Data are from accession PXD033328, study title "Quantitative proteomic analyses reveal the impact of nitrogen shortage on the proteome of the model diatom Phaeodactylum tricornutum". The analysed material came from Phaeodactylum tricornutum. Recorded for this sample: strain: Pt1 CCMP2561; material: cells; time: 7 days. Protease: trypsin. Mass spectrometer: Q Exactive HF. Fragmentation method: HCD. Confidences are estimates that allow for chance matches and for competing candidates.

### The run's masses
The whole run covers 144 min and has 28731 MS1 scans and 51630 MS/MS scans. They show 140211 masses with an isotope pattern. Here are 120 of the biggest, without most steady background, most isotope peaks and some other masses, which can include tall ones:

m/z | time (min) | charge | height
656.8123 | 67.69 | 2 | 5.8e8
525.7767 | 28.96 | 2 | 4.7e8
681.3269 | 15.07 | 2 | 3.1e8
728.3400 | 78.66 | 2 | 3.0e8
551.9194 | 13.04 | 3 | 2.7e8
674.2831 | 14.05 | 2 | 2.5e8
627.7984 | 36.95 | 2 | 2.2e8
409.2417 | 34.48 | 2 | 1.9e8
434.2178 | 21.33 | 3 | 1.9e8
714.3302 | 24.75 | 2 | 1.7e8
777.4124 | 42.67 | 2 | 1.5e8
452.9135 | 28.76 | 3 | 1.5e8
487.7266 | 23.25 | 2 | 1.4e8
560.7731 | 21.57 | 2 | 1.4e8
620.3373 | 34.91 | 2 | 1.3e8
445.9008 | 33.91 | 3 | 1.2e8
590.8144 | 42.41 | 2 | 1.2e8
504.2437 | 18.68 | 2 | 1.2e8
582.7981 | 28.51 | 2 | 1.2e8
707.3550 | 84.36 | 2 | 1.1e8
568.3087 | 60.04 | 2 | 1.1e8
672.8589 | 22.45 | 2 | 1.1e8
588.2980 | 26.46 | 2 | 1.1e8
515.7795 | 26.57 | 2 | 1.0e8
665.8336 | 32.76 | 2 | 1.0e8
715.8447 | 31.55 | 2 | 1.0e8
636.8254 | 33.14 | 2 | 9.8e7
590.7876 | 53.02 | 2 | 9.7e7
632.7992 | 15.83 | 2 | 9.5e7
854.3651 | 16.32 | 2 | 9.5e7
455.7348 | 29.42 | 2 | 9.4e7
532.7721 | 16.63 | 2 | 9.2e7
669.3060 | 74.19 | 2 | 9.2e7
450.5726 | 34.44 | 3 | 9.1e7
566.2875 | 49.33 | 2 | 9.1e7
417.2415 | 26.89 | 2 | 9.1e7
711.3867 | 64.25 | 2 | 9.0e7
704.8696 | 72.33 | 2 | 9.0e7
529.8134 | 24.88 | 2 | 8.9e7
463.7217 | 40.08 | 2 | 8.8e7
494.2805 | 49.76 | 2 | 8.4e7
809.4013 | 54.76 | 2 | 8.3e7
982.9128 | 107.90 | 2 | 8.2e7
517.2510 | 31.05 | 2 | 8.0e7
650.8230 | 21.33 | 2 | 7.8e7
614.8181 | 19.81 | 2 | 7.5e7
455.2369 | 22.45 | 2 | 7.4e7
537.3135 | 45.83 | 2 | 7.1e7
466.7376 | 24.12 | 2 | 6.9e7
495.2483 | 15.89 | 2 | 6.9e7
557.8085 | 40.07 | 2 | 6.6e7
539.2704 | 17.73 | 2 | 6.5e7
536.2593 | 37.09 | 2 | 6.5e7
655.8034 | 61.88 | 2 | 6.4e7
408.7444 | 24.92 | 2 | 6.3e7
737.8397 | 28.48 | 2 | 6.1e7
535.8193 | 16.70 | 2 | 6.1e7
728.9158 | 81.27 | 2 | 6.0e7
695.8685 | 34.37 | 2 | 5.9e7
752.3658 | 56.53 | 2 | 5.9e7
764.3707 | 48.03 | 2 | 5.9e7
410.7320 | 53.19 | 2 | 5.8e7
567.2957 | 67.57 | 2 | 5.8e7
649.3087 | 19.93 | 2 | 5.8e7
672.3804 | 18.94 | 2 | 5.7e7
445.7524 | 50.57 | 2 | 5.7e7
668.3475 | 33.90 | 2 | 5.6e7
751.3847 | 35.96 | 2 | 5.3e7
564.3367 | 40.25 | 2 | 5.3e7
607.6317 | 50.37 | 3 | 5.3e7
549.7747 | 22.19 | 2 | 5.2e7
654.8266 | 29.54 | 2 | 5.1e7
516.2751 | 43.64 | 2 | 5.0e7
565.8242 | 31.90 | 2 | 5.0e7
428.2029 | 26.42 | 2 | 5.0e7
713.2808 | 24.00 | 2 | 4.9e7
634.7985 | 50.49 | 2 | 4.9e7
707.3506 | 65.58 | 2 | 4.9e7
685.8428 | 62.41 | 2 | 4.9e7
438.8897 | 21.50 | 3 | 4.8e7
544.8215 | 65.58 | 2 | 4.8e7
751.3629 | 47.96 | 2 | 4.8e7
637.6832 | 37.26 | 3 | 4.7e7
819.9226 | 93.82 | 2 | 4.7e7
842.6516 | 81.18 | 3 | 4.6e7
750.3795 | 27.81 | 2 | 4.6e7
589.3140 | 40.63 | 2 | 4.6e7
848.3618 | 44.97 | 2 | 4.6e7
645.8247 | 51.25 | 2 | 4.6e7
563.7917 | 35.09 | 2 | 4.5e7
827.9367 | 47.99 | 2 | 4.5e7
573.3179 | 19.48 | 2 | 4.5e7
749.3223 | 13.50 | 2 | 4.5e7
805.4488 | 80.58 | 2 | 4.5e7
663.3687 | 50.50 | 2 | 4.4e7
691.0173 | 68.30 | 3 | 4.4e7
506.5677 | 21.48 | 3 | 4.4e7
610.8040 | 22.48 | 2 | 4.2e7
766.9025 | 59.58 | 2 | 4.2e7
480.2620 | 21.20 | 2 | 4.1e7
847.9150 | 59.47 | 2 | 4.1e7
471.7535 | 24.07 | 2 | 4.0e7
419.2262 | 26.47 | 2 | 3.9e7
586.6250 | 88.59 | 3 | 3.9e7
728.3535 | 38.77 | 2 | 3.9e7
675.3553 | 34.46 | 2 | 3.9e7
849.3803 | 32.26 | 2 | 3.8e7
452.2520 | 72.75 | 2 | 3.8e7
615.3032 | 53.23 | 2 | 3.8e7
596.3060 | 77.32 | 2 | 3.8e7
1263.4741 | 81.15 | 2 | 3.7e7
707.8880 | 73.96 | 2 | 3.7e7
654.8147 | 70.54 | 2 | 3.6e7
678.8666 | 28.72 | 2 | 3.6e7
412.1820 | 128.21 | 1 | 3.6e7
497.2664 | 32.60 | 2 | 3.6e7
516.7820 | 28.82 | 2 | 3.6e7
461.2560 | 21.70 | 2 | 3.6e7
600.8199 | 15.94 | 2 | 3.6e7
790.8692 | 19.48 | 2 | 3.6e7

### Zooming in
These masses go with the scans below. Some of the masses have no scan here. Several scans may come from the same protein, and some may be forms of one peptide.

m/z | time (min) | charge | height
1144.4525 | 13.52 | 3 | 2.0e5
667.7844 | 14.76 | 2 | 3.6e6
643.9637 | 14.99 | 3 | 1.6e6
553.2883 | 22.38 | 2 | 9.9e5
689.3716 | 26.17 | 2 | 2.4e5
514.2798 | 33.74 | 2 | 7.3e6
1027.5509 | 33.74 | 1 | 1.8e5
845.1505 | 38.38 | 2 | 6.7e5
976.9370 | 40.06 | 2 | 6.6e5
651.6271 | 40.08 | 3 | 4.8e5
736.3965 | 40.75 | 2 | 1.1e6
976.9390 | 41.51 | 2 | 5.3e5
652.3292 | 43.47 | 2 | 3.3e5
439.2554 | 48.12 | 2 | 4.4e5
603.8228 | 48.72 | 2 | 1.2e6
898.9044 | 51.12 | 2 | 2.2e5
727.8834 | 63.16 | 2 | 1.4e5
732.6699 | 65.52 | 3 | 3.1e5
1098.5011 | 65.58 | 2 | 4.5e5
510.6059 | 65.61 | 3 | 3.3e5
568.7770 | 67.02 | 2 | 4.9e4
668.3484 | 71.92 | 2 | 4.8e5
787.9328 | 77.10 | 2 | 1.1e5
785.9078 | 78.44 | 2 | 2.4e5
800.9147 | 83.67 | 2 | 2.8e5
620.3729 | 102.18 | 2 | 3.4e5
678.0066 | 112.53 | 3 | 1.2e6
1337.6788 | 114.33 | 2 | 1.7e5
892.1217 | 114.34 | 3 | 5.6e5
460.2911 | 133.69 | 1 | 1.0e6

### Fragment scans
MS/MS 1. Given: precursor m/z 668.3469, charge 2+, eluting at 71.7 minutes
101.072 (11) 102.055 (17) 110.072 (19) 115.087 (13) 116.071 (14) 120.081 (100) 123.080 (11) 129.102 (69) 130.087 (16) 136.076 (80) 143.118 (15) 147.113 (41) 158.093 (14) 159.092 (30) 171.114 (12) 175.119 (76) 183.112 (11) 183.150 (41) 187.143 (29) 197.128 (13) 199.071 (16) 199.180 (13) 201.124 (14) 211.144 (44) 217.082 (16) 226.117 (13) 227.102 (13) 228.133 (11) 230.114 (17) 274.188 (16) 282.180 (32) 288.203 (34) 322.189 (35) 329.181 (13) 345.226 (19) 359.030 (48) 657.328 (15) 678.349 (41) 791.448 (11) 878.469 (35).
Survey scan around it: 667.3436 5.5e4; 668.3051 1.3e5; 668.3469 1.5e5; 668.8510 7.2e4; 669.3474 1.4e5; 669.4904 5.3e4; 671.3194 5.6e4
Possible peptides:
1) ESLQSIGFGELR | 85%
Labelled peaks:
- imm Q, 101.072
- a_1, 102.055
- imm F, 120.081
- y_1-NH3, 158.093
- y_1, 175.119
- b_2-H2O, 199.071
- b_2, 217.082
- y_2, 288.203
- int SLQ, 329.181
- y_6, 678.349
- y_7, 791.448
- y_8, 878.469

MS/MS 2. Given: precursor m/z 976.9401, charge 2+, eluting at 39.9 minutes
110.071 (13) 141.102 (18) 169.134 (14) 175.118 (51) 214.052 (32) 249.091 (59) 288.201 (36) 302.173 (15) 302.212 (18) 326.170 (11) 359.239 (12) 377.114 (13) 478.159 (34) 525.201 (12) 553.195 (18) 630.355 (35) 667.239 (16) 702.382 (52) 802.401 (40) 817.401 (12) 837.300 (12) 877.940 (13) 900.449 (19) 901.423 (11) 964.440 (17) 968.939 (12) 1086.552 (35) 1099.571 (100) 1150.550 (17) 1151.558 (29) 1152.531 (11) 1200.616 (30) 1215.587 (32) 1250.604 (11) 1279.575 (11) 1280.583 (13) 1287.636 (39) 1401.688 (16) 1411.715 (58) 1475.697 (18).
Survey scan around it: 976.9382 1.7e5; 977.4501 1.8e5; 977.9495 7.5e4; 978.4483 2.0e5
Possible peptides:
1) TM[Oxidation]NDPVESVM[Oxidation]DSNAAALR | 99%
Labelled peaks:
- y_1, 175.118
- b_2, 249.091
- y_2, 288.201
- int PVE, 326.170
- y_3, 359.239
- b_4, 478.159
- y_7, 702.382
- y_8, 817.401
- y_9-CH4SO, 900.449
- y_9, 964.440
- y_11-CH4SO, 1086.552
- y_11, 1150.550
- y_12-CH4SO, 1215.587
- y_12, 1279.575
- y_12 isotope, 1280.583
- y_14-CH4SO, 1411.715
- y_14, 1475.697
Probably co-isolated: NADDHNSTPSIGDVNELR/2 at m/z 977.45, with b_5 553.195, y_5 630.355, b_6 667.239, y_7 802.401, y_10 1099.571, y_11 1200.616, y_13 1401.688

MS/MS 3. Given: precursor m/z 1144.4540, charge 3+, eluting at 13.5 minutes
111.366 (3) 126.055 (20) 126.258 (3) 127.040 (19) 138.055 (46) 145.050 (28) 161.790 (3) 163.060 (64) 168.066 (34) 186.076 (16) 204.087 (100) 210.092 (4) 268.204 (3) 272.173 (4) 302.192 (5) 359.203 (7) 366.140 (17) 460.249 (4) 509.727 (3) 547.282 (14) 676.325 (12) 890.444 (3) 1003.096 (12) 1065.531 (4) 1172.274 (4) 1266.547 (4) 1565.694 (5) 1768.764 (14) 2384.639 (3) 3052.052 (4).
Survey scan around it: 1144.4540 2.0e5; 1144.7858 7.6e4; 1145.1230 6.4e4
Possible peptides:
1) GN[Glycan:HexNAc2Hex9]QSDSSTLESTSPR with an M+1 precursor | 90%
Labelled peaks:
- oxonium HexNAc fragment, 138.055
- oxonium HexNAc-2H2O, 168.066
- oxonium HexNAc-H2O, 186.076
- oxonium HexNAc, 204.087
- y_2, 272.173
- y_3, 359.203
- oxonium HexHexNAc, 366.140
- y_4, 460.249
- y_5, 547.282
- y_6, 676.325
- Y0, 1565.694
- Y1, 1768.764

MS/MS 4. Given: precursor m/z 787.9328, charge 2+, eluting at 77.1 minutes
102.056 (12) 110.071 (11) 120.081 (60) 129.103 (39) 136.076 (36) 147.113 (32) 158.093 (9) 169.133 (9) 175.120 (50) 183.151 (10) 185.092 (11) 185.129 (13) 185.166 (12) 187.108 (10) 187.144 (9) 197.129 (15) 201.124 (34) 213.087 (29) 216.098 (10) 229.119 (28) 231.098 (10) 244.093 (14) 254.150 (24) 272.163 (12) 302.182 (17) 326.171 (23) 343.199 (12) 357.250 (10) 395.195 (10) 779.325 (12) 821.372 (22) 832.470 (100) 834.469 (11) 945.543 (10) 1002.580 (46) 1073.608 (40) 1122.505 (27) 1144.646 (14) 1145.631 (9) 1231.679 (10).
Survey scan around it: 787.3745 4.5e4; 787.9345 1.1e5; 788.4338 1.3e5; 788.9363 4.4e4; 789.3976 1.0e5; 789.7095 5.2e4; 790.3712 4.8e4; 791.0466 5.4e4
Possible peptides:
1) ETLSAAGLPLVANYR | 99%
Labelled peaks:
- a_1, 102.056
- imm Y, 136.076
- y_1-NH3, 158.093
- y_1, 175.120
- int LS, 201.124
- b_2-H2O, 213.087
- b_2, 231.098
- int LSA-H2O, 254.150
- int LSA, 272.163
- b_3-H2O, 326.171
- int LSAA, 343.199
- y_7, 832.470
- y_8, 945.543
- y_9, 1002.580
- y_10, 1073.608
- y_11, 1144.646
- y_12, 1231.679

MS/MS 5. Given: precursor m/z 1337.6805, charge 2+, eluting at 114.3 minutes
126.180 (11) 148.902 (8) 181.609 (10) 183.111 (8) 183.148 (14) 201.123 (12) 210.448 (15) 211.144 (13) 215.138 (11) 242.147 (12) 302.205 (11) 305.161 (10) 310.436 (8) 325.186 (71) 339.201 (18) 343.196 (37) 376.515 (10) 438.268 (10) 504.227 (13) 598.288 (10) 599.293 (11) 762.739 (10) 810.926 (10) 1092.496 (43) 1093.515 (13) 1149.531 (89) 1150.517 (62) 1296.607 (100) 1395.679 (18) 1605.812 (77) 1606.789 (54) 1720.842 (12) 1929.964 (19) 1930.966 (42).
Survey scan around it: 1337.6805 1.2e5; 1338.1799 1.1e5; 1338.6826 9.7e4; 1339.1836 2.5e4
Possible peptides:
1) AAVTLSSDPINPIVFGPGPNEEFFR | 90%
Labelled peaks:
- int VT-H2O, 183.111
- int PI-CO, 183.148
- int VT, 201.123
- int PI, 211.144
- int TL, 215.138
- b_3, 242.147
- y_2-NH3, 305.161
- b_4-H2O, 325.186
- b_4, 343.196
- b_5-H2O, 438.268
- y_4, 598.288
- y_9, 1092.496
- y_10, 1149.531
- y_11, 1296.607
- y_12, 1395.679
- y_14, 1605.812
- y_17, 1929.964
- b_20-NH3, 1930.966

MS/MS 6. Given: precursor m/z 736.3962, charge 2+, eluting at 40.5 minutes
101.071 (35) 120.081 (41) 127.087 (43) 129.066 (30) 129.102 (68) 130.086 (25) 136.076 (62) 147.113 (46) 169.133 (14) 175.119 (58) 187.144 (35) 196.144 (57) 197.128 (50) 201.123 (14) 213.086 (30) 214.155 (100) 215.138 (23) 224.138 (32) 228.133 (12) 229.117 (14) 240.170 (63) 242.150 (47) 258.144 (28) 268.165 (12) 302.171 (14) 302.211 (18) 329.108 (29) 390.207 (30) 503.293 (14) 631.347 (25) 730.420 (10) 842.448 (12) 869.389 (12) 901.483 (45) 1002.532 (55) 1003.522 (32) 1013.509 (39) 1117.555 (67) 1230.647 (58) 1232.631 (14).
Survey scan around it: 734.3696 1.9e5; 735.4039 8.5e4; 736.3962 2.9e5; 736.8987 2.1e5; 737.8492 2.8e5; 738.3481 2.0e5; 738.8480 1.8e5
Possible peptides:
1) QILDTGNVQLQSR | 99%
Labelled peaks:
- a_1, 101.071
- y_1, 175.119
- int LD-CO, 201.123
- a_2, 214.155
- b_2-H2O, 224.138
- int VQ, 228.133
- int LD, 229.117
- b_2, 242.150
- y_3, 390.207
- y_4, 503.293
- y_5, 631.347
- y_6, 730.420
- y_8, 901.483
- y_9, 1002.532
- y_10, 1117.555
- y_11, 1230.647

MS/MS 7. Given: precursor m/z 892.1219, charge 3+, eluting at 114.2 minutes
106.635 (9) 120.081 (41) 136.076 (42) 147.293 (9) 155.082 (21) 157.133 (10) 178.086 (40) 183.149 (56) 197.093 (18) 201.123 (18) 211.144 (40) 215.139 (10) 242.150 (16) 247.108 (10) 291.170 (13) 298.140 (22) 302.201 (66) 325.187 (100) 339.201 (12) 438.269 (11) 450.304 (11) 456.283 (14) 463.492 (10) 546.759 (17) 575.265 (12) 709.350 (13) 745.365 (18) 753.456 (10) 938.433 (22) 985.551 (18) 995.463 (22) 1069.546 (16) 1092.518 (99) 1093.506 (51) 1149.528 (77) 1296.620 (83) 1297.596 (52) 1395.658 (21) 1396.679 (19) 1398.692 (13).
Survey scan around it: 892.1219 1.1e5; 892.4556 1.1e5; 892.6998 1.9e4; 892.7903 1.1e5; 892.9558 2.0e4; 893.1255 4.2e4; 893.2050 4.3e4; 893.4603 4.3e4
Same neutral mass as scan 5, in a different charge state and at about the same time. Shared peaks include scan 5's b_3, y_9, y_10, y_11 and y_12.
Possible peptides:
1) AAVTLSSDPINPIVFGPGPNEEFFR | 90%
Labelled peaks:
- imm F, 120.081
- int GP, 155.082
- int PI-CO, 183.149
- int VT, 201.123
- int PI, 211.144
- int TL, 215.139
- b_3, 242.150
- b_4-H2O, 325.187
- b_5-H2O, 438.269
- b_5, 456.283
- y_9^2+, 546.759
- y_10^2+, 575.265
- b_8, 745.365
- y_7, 938.433
- y_8, 995.463
- b_11, 1069.546
- y_9, 1092.518
- y_10, 1149.528
- y_11, 1296.620
- y_12, 1395.658

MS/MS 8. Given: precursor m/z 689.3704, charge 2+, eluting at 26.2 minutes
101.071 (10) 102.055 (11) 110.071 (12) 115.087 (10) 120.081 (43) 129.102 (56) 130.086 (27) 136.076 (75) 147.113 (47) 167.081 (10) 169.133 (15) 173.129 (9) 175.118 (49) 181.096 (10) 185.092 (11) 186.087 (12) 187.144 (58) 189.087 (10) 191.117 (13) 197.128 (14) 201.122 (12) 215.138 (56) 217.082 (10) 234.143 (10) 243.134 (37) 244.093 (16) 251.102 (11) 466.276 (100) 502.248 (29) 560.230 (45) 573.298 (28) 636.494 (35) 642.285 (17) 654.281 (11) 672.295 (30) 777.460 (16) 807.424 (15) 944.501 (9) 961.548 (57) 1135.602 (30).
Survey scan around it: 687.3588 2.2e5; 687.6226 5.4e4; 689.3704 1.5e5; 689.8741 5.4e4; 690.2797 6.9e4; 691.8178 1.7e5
Possible peptides:
1) IESSPSPTIPPPR | 90%
Labelled peaks:
- imm E, 102.055
- y_1, 175.118
- a_2, 215.138
- b_2, 243.134
- y_4, 466.276
- y_7, 777.460
- y_9, 961.548
- y_11, 1135.602

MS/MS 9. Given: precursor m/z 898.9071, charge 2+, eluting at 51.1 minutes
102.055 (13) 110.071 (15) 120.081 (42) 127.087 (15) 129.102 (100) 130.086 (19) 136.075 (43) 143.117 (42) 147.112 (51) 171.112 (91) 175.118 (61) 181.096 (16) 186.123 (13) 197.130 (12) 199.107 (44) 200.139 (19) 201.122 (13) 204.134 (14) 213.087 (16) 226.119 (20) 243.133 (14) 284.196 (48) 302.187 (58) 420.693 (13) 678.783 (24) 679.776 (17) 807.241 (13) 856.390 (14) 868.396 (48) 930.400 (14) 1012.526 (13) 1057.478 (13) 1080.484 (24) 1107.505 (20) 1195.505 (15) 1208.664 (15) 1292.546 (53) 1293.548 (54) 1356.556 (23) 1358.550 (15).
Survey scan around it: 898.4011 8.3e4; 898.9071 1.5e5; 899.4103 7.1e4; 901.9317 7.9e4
Possible peptides:
1) LGAPTPDEM[Oxidation]GFC[Carbamidomethyl]ESIR with an M+1 precursor | 75%
Labelled peaks:
- imm E, 102.055
- imm F, 120.081
- a_2, 143.117
- b_2, 171.112
- y_1, 175.118
- int GAP, 226.119
- y_11^2+, 678.783
- y_7, 868.396
- y_10-CH4SO, 1195.505
- y_11, 1356.556

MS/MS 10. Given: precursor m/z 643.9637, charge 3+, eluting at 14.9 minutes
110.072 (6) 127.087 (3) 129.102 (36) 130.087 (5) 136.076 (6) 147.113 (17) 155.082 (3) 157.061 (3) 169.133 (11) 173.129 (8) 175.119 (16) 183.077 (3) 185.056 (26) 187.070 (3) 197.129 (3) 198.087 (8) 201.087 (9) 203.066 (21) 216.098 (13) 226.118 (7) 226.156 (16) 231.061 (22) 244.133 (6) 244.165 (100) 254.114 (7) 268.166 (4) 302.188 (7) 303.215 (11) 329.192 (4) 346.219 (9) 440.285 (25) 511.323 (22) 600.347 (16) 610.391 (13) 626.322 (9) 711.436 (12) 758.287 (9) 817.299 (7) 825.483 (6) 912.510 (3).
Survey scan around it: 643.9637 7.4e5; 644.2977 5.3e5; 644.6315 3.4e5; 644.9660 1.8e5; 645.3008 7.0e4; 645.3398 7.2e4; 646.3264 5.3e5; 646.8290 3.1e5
Possible peptides:
1) DDDDKNNNSSNTVAPVPK | 99%
Labelled peaks:
- y_1-H2O, 129.102
- y_1-NH3, 130.087
- y_1, 147.113
- int PV-CO, 169.133
- int PV, 197.129
- int NT-H2O, 198.087
- a_2, 203.066
- int NT, 216.098
- y_2-H2O, 226.156
- b_2, 231.061
- y_2, 244.165
- int VAP, 268.166
- y_4, 440.285
- y_5, 511.323
- y_6, 610.391
- y_7, 711.436
- b_7, 817.299
- y_8, 825.483
- y_9, 912.510

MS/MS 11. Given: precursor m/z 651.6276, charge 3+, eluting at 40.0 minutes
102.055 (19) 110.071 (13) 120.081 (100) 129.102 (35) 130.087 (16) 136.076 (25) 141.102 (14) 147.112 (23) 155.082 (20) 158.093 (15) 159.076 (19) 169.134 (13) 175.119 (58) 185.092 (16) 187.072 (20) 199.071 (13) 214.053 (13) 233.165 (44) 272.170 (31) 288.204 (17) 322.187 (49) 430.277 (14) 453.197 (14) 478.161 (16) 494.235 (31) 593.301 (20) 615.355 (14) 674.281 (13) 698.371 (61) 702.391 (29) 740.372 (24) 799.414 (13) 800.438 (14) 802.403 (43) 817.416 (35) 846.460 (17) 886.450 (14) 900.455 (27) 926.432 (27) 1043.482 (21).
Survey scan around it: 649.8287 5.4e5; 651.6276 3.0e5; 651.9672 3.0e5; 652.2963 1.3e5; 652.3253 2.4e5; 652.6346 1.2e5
Same neutral mass as scan 2, in a different charge state and at about the same time. The peaks in common include scan 2's b_4, y_1, y_2, y_7 and y_8.
Possible peptides:
1) TM[Oxidation]NDPVESVM[Oxidation]DSNAAALR | 99%
Labelled peaks:
- imm E, 102.055
- y_1-NH3, 158.093
- y_1, 175.119
- b_2-CH4SO, 185.092
- y_2, 288.204
- y_4, 430.277
- b_4, 478.161
- y_6, 615.355
- b_6, 674.281
- y_7, 702.391
- y_8-H2O, 799.414
- y_8, 817.416
- y_9-CH4SO, 900.455

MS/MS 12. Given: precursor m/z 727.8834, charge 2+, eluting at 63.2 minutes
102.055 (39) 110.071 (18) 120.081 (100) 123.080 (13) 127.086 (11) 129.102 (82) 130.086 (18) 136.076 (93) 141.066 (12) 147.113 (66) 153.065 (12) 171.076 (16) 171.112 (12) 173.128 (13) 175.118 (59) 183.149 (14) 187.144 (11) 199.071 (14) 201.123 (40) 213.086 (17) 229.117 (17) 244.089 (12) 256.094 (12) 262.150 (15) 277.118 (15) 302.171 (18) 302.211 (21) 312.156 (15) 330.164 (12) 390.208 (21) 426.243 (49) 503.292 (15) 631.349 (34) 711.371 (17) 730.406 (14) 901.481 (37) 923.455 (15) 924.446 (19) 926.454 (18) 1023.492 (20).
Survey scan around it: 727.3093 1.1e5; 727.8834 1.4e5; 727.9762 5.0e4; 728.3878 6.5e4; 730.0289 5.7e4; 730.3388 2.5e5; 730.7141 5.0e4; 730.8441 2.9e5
Against scan 6, this peptide measures about 17.03 Da lighter. Shared peaks include that scan's y_1, y_3, y_4, y_5 and y_8.
Possible peptides:
1) [Gln->pyro-Glu]-QILDTGNVQLQSR | 99%
Labelled peaks:
- y_1, 175.118
- y_2, 262.150
- y_3, 390.208
- y_4, 503.292
- y_5, 631.349
- y_8, 901.481

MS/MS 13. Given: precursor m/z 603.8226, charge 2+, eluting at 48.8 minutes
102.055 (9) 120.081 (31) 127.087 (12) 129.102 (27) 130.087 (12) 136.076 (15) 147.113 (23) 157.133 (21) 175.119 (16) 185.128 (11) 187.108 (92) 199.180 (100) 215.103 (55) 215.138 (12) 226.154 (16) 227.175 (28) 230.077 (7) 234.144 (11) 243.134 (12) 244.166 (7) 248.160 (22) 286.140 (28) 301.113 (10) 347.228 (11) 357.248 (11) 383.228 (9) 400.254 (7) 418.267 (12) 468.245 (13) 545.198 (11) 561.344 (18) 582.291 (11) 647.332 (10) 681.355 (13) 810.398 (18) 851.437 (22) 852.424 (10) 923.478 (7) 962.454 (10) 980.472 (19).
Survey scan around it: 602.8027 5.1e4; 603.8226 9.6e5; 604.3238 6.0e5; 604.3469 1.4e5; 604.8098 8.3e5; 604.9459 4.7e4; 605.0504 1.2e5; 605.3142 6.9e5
Possible peptides:
1) LLEGFNDAVTK | 99%
Labelled peaks:
- imm E, 102.055
- imm F, 120.081
- y_1-H2O, 129.102
- y_1-NH3, 130.087
- y_1, 147.113
- a_2, 199.180
- b_2, 227.175
- y_2, 248.160
- int DAV, 286.140
- int NDA, 301.113
- y_3, 347.228
- y_4-H2O, 400.254
- y_4, 418.267
- y_6, 647.332
- y_9-H2O, 962.454
- y_9, 980.472

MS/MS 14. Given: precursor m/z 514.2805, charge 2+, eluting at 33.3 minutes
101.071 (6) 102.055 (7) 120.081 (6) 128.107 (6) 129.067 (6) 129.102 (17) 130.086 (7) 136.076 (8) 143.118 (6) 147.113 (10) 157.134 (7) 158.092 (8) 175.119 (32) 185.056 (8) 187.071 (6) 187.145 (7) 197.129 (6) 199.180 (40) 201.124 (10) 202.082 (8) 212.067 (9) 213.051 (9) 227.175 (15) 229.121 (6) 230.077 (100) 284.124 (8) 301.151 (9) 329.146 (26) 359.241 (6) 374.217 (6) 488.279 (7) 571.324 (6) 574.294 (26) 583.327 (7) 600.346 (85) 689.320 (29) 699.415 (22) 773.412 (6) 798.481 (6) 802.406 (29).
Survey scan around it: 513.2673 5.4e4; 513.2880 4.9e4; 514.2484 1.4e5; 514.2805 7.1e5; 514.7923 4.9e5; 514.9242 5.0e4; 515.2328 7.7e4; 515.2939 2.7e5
Possible peptides:
1) DNVVPSLGAR | 90%
Labelled peaks:
- int GA-CO, 101.071
- int GA, 129.067
- y_1-NH3, 158.092
- y_1, 175.119
- int VP, 197.129
- int SL, 201.124
- a_2, 202.082
- b_2-H2O, 212.067
- b_2-NH3, 213.051
- b_2, 230.077
- a_3, 301.151
- b_3, 329.146
- y_6, 600.346
- y_7, 699.415
- y_8, 798.481
Probably co-isolated: LLIDAEQAR/2 at m/z 514.79, with b_2 227.175, y_3 374.217, y_5 574.294, y_6 689.320, y_7 802.406

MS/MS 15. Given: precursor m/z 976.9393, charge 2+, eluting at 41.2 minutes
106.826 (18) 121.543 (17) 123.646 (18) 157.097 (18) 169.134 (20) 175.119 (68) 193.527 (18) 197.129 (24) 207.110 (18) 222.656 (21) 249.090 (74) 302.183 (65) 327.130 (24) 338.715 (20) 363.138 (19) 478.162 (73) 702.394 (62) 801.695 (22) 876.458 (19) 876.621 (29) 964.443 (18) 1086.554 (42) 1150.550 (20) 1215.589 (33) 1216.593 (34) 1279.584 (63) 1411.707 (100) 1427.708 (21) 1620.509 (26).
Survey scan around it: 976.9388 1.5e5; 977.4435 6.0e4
The same precursor as scan 2. Shared peaks include that scan's b_2, b_4, y_1, y_7, y_9, y_11 and y_12.
Possible peptides:
1) TM[Oxidation]NDPVESVM[Oxidation]DSNAAALR | 90%
Labelled peaks:
- y_1, 175.119
- b_2, 249.090
- int NDP, 327.130
- b_3, 363.138
- b_4, 478.162
- y_7, 702.394
- y_9, 964.443
- y_11-CH4SO, 1086.554
- y_11, 1150.550
- y_12, 1279.584

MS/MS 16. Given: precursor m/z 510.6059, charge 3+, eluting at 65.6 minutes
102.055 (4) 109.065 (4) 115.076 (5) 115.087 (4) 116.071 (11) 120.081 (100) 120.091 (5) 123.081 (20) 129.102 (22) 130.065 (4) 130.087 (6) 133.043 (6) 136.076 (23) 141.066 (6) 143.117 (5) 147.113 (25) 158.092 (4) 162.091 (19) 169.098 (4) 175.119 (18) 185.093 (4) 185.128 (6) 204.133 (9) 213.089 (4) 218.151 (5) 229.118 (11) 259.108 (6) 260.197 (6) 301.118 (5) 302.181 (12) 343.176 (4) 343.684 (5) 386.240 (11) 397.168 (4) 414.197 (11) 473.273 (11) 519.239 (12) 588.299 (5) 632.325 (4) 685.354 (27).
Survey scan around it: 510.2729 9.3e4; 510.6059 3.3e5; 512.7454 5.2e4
Possible peptides:
1) LNDALVAFPDSPAAK with an M+1 precursor | 98%
Labelled peaks:
- imm F, 120.081
- y_1-H2O, 129.102
- y_1-NH3, 130.087
- y_1, 147.113
- int PA, 169.098
- int SP, 185.093
- int AL, 185.128
- int PD, 213.089
- y_2, 218.151
- y_7^2+, 343.176
- y_4, 386.240
- b_4-NH3, 397.168
- b_4, 414.197
- y_5, 473.273
- y_6, 588.299
- y_7, 685.354

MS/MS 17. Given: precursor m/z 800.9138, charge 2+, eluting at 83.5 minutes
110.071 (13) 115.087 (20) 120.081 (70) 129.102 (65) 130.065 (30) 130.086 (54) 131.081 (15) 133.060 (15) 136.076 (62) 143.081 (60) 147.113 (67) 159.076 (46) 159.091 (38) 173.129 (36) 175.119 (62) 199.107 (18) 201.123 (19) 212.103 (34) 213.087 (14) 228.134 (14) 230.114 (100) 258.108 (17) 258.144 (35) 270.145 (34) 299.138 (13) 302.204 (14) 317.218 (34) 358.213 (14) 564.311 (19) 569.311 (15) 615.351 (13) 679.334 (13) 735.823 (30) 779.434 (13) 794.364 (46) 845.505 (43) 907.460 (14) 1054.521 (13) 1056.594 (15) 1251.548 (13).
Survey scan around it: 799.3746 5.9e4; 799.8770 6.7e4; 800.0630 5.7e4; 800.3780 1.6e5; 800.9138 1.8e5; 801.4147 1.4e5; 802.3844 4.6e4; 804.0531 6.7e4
Possible peptides:
1) AAADDTPNPLFLVEK | 85%
Labelled peaks:
- a_2, 115.087
- imm F, 120.081
- y_1-H2O, 129.102
- y_1-NH3, 130.086
- b_2, 143.081
- y_1, 147.113
- int AAD, 258.108
- y_2-H2O, 258.144
- int PLF, 358.213
- int PNPLF, 569.311
- y_7, 845.505
- y_9, 1056.594

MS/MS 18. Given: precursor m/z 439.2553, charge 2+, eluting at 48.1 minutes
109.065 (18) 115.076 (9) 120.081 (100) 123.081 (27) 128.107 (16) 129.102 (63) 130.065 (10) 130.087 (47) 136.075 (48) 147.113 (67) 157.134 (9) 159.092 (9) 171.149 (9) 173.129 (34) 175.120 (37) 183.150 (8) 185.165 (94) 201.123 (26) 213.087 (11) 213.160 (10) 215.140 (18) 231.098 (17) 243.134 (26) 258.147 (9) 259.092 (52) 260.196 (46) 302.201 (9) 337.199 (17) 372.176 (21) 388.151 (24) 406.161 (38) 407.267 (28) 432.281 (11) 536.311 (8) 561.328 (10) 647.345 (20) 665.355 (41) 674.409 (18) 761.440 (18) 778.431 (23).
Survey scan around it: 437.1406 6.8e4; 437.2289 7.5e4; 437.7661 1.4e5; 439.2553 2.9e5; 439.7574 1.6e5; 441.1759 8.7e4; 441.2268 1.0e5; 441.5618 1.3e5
Possible peptides:
1) VIEEFLK | 99%
Labelled peaks:
- imm F, 120.081
- y_1-H2O, 129.102
- y_1-NH3, 130.087
- y_1, 147.113
- a_2, 185.165
- b_2, 213.160
- int IE-CO, 215.140
- int EE-CO, 231.098
- int IE, 243.134
- int EE, 259.092
- y_2, 260.196
- int IEE, 372.176
- int EEF-H2O, 388.151
- int EEF, 406.161
- y_3, 407.267
- y_4, 536.311
- y_5-H2O, 647.345
- y_5, 665.355
- y_6, 778.431

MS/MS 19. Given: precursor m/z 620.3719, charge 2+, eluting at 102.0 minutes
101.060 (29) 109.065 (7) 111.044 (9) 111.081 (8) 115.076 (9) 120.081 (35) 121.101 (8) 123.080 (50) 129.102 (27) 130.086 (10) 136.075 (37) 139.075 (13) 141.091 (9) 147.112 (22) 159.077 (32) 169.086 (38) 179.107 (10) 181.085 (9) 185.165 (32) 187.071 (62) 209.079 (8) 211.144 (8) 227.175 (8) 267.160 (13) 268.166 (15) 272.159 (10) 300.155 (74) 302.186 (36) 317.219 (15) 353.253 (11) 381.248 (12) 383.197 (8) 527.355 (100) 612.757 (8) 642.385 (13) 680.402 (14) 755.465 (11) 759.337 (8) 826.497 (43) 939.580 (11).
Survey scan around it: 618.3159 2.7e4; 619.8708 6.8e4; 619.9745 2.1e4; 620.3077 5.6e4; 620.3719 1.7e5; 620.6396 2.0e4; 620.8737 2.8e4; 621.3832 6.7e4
Possible peptides:
1) DALLAIDPLGIK with an M+1 precursor | 99%
Labelled peaks:
- y_1-H2O, 129.102
- y_1-NH3, 130.086
- y_1, 147.112
- a_2, 159.077
- b_2, 187.071
- int PL, 211.144
- int LL, 227.175
- int PLG, 268.166
- a_3, 272.159
- b_3, 300.155
- y_3, 317.219
- int PLGI, 381.248
- y_5, 527.355
- y_6, 642.385
- y_7, 755.465
- y_8, 826.497
- y_9, 939.580

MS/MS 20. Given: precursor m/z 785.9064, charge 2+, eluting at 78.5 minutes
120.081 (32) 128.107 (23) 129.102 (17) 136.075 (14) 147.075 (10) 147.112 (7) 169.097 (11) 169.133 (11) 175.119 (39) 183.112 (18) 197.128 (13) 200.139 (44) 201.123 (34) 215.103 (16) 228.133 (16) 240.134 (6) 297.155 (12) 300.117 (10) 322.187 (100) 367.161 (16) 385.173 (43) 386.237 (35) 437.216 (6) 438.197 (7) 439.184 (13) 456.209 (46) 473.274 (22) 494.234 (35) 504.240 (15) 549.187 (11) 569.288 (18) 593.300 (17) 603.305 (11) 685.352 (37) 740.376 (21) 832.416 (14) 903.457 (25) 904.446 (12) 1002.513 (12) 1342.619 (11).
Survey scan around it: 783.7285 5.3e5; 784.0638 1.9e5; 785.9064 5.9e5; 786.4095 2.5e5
Possible peptides:
1) [Acetyl]-LNDALVAFPDSPAAK | 60%
Labelled peaks:
- imm F, 120.081
- a_1, 128.107
- y_1-H2O, 129.102
- y_1, 147.112
- int PA, 169.097
- y_2-H2O, 200.139
- y_2-NH3, 201.123
- int PAA, 240.134
- int PDS, 300.117
- b_3-H2O, 367.161
- b_3, 385.173
- y_4, 386.237
- b_4-H2O, 438.197
- b_4-NH3, 439.184
- b_4, 456.209
- y_5, 473.274
- b_5, 569.288
- y_7, 685.352
- y_8, 832.416
- y_9, 903.457
- y_10, 1002.513

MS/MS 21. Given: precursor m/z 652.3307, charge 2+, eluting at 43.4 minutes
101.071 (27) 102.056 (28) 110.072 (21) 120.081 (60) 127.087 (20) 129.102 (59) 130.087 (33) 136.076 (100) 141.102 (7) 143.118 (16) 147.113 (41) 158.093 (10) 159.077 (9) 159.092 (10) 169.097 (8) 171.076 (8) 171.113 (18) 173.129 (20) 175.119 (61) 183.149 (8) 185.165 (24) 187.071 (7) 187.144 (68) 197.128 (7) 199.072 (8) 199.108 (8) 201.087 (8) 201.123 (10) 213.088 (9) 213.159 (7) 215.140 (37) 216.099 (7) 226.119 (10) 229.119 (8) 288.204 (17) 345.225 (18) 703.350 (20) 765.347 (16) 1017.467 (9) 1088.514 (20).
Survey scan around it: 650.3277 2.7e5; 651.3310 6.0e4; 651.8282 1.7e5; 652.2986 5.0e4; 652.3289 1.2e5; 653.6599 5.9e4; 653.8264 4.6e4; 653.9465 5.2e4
Possible peptides:
1) TLAENAGWDAVR with an M+1 precursor | 75%
Labelled peaks:
- imm E, 102.056
- y_1-NH3, 158.093
- imm W, 159.092
- y_1, 175.119
- a_2, 187.144
- b_2-H2O, 197.128
- b_2, 215.140
- y_3, 345.225
- y_6, 703.350
- y_9, 1017.467
- y_10, 1088.514

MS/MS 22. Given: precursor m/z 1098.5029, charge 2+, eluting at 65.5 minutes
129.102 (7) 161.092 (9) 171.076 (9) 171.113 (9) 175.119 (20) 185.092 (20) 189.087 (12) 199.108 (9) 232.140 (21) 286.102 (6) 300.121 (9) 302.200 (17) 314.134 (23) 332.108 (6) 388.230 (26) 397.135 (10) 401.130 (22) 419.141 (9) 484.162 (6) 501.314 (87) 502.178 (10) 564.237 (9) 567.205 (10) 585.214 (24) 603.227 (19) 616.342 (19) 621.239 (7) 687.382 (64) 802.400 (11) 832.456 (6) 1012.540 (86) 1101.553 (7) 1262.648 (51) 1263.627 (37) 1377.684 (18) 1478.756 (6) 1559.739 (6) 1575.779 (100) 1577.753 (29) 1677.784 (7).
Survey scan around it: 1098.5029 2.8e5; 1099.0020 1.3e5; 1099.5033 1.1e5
Possible peptides:
1) TSDDTTPTDYSPIDADLGVGR | 99%
Labelled peaks:
- a_2, 161.092
- b_2-H2O, 171.076
- int LG, 171.113
- y_1, 175.119
- int SP, 185.092
- b_2, 189.087
- int TP, 199.108
- y_2, 232.140
- b_3-H2O, 286.102
- int PTD, 314.134
- int DDT, 332.108
- y_4, 388.230
- b_4-H2O, 401.130
- b_4, 419.141
- y_5, 501.314
- b_5-H2O, 502.178
- b_6-H2O, 603.227
- y_6, 616.342
- b_6, 621.239
- y_7, 687.382
- y_8, 802.400
- y_10, 1012.540
- y_12, 1262.648
- y_13, 1377.684
- y_15, 1575.779

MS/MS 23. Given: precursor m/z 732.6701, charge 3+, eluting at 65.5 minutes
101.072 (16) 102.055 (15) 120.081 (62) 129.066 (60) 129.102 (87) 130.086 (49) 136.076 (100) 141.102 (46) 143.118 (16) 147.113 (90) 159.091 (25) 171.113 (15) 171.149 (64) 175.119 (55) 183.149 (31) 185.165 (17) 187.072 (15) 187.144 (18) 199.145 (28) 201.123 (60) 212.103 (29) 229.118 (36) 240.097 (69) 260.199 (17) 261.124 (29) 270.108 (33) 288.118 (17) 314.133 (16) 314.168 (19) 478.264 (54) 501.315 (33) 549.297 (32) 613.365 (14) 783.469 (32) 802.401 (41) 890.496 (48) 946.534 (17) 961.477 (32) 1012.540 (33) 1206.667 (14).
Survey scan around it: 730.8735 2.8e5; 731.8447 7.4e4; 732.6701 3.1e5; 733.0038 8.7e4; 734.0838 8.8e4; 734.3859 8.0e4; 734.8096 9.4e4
The same neutral mass as scan 22, at another charge and at about the same time. Recurring here: that scan's y_1, y_5, y_8 and y_10.
Possible peptides:
1) TSDDTTPTDYSPIDADLGVGR | 60%
Labelled peaks:
- imm Y, 136.076
- y_1, 175.119
- y_5, 501.315
- y_8, 802.401
- y_10, 1012.540

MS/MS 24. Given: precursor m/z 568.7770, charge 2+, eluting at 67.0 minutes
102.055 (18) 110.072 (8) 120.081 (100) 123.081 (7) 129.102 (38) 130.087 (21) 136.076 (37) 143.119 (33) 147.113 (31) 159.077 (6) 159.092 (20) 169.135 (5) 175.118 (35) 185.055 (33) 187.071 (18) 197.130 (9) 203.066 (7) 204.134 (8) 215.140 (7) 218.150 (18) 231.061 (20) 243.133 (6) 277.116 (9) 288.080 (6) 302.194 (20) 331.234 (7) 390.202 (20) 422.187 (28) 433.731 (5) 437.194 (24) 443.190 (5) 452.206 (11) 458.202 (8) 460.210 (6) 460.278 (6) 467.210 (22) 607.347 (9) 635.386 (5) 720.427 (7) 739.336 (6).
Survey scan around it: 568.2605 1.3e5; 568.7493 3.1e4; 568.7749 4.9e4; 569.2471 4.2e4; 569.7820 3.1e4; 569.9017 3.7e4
Possible peptides:
1) DDGELFELAK | 99%
Labelled peaks:
- imm E, 102.055
- imm F, 120.081
- y_1-H2O, 129.102
- y_1-NH3, 130.087
- y_1, 147.113
- a_2, 203.066
- y_2, 218.150
- b_2, 231.061
- b_3, 288.080
- y_3, 331.234
- int ELF, 390.202
- y_4, 460.278
- y_5, 607.347
- y_6, 720.427

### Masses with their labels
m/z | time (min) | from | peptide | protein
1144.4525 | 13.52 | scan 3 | GN[Glycan:HexNAc2Hex9]QSDSSTLESTSPR with an M+1 precursor | Plastid lipid-associated protein/fibrillin conserved domain-containing protein (B7GCE0)
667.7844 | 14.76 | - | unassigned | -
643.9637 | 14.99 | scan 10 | DDDDKNNNSSNTVAPVPK | Uncharacterized protein (B7FZ76)
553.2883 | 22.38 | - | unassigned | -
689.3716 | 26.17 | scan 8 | IESSPSPTIPPPR | Plastid lipid-associated protein/fibrillin conserved domain-containing protein (B7GCE0)
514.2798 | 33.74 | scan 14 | DNVVPSLGAR | Uncharacterized protein (B7FUA4)
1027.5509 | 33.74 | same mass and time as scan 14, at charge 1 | DNVVPSLGAR | Uncharacterized protein (B7FUA4)
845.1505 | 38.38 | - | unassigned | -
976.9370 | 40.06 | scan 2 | TM[Oxidation]NDPVESVM[Oxidation]DSNAAALR | Uncharacterized protein (B7FZ76)
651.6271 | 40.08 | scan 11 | TM[Oxidation]NDPVESVM[Oxidation]DSNAAALR | Uncharacterized protein (B7FZ76)
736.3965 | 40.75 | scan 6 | QILDTGNVQLQSR | Plastid lipid-associated protein/fibrillin conserved domain-containing protein (B7GCE0)
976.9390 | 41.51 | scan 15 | TM[Oxidation]NDPVESVM[Oxidation]DSNAAALR | Uncharacterized protein (B7FZ76)
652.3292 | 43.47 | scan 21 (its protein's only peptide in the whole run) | TLAENAGWDAVR with an M+1 precursor (uncertain) | CCT-theta (A0A8J9S9C1), if the peptide is right (rests on one peptide)
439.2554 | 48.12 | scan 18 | VIEEFLK | BZIP domain-containing protein (B7FNT6)
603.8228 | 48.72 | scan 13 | LLEGFNDAVTK | Plastid lipid-associated protein/fibrillin conserved domain-containing protein (B7GCE0)
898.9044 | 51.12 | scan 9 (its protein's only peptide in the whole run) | LGAPTPDEM[Oxidation]GFC[Carbamidomethyl]ESIR with an M+1 precursor (uncertain) | CCT-theta (A0A8J9S9C1), if the peptide is right (rests on one peptide)
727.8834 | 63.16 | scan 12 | [Gln->pyro-Glu]-QILDTGNVQLQSR | Plastid lipid-associated protein/fibrillin conserved domain-containing protein (B7GCE0)
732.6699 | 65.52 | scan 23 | TSDDTTPTDYSPIDADLGVGR (uncertain) | Plastid lipid-associated protein/fibrillin conserved domain-containing protein (B7GCE0), if the peptide is right
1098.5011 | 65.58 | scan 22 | TSDDTTPTDYSPIDADLGVGR | Plastid lipid-associated protein/fibrillin conserved domain-containing protein (B7GCE0)
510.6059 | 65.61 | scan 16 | LNDALVAFPDSPAAK with an M+1 precursor | Uncharacterized protein (B7FZ76)
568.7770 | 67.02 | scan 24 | DDGELFELAK | L-galactono-1,4-lactone dehydrogenase (B7GAW2)
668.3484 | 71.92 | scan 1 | ESLQSIGFGELR | L-galactono-1,4-lactone dehydrogenase (B7GAW2)
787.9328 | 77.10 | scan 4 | ETLSAAGLPLVANYR | Uncharacterized protein (B7FZ76)
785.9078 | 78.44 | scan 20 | [Acetyl]-LNDALVAFPDSPAAK (uncertain) | Uncharacterized protein (B7FZ76), if the peptide is right
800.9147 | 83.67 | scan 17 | AAADDTPNPLFLVEK | BZIP domain-containing protein (B7FNT6)
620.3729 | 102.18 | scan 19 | DALLAIDPLGIK with an M+1 precursor | L-galactono-1,4-lactone dehydrogenase (B7GAW2)
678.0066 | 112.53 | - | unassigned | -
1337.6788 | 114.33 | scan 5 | AAVTLSSDPINPIVFGPGPNEEFFR | Uncharacterized protein (B7FUA4)
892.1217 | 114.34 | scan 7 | AAVTLSSDPINPIVFGPGPNEEFFR | Uncharacterized protein (B7FUA4)
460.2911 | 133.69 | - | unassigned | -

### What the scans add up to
- Scans 1, 19 and 24: 3 peptides of L-galactono-1,4-lactone dehydrogenase (PHATRDRAFT_23292, B7GAW2). These scans cover residues 233-242 and 348-371 of its 572 residues.
- Scans 2, 4, 10, 11, 15 and 16: 4 peptides of Uncharacterized protein (PHATRDRAFT_45935, B7FZ76). These scans cover residues 151-168, 329-343, 384-401 and 434-448 of its 538 residues. Scan 20 may belong here too.
- Scans 3, 6, 8, 12, 13 and 22: 5 peptides of Plastid lipid-associated protein/fibrillin conserved domain-containing protein (PHATRDRAFT_49943, B7GCE0). These scans cover residues 75-89, 126-138, 340-352 and 397-428 of its 431 residues. Scan 23 may belong here too.
- Scans 5, 7 and 14: 2 peptides of Uncharacterized protein (PHATRDRAFT_44488, B7FUA4). These scans cover residues 312-346 of its 530 residues.
- Scans 17 and 18: 2 peptides of BZIP domain-containing protein (PHATRDRAFT_42577, B7FNT6). These scans cover residues 178-192 and 382-388 of its 620 residues.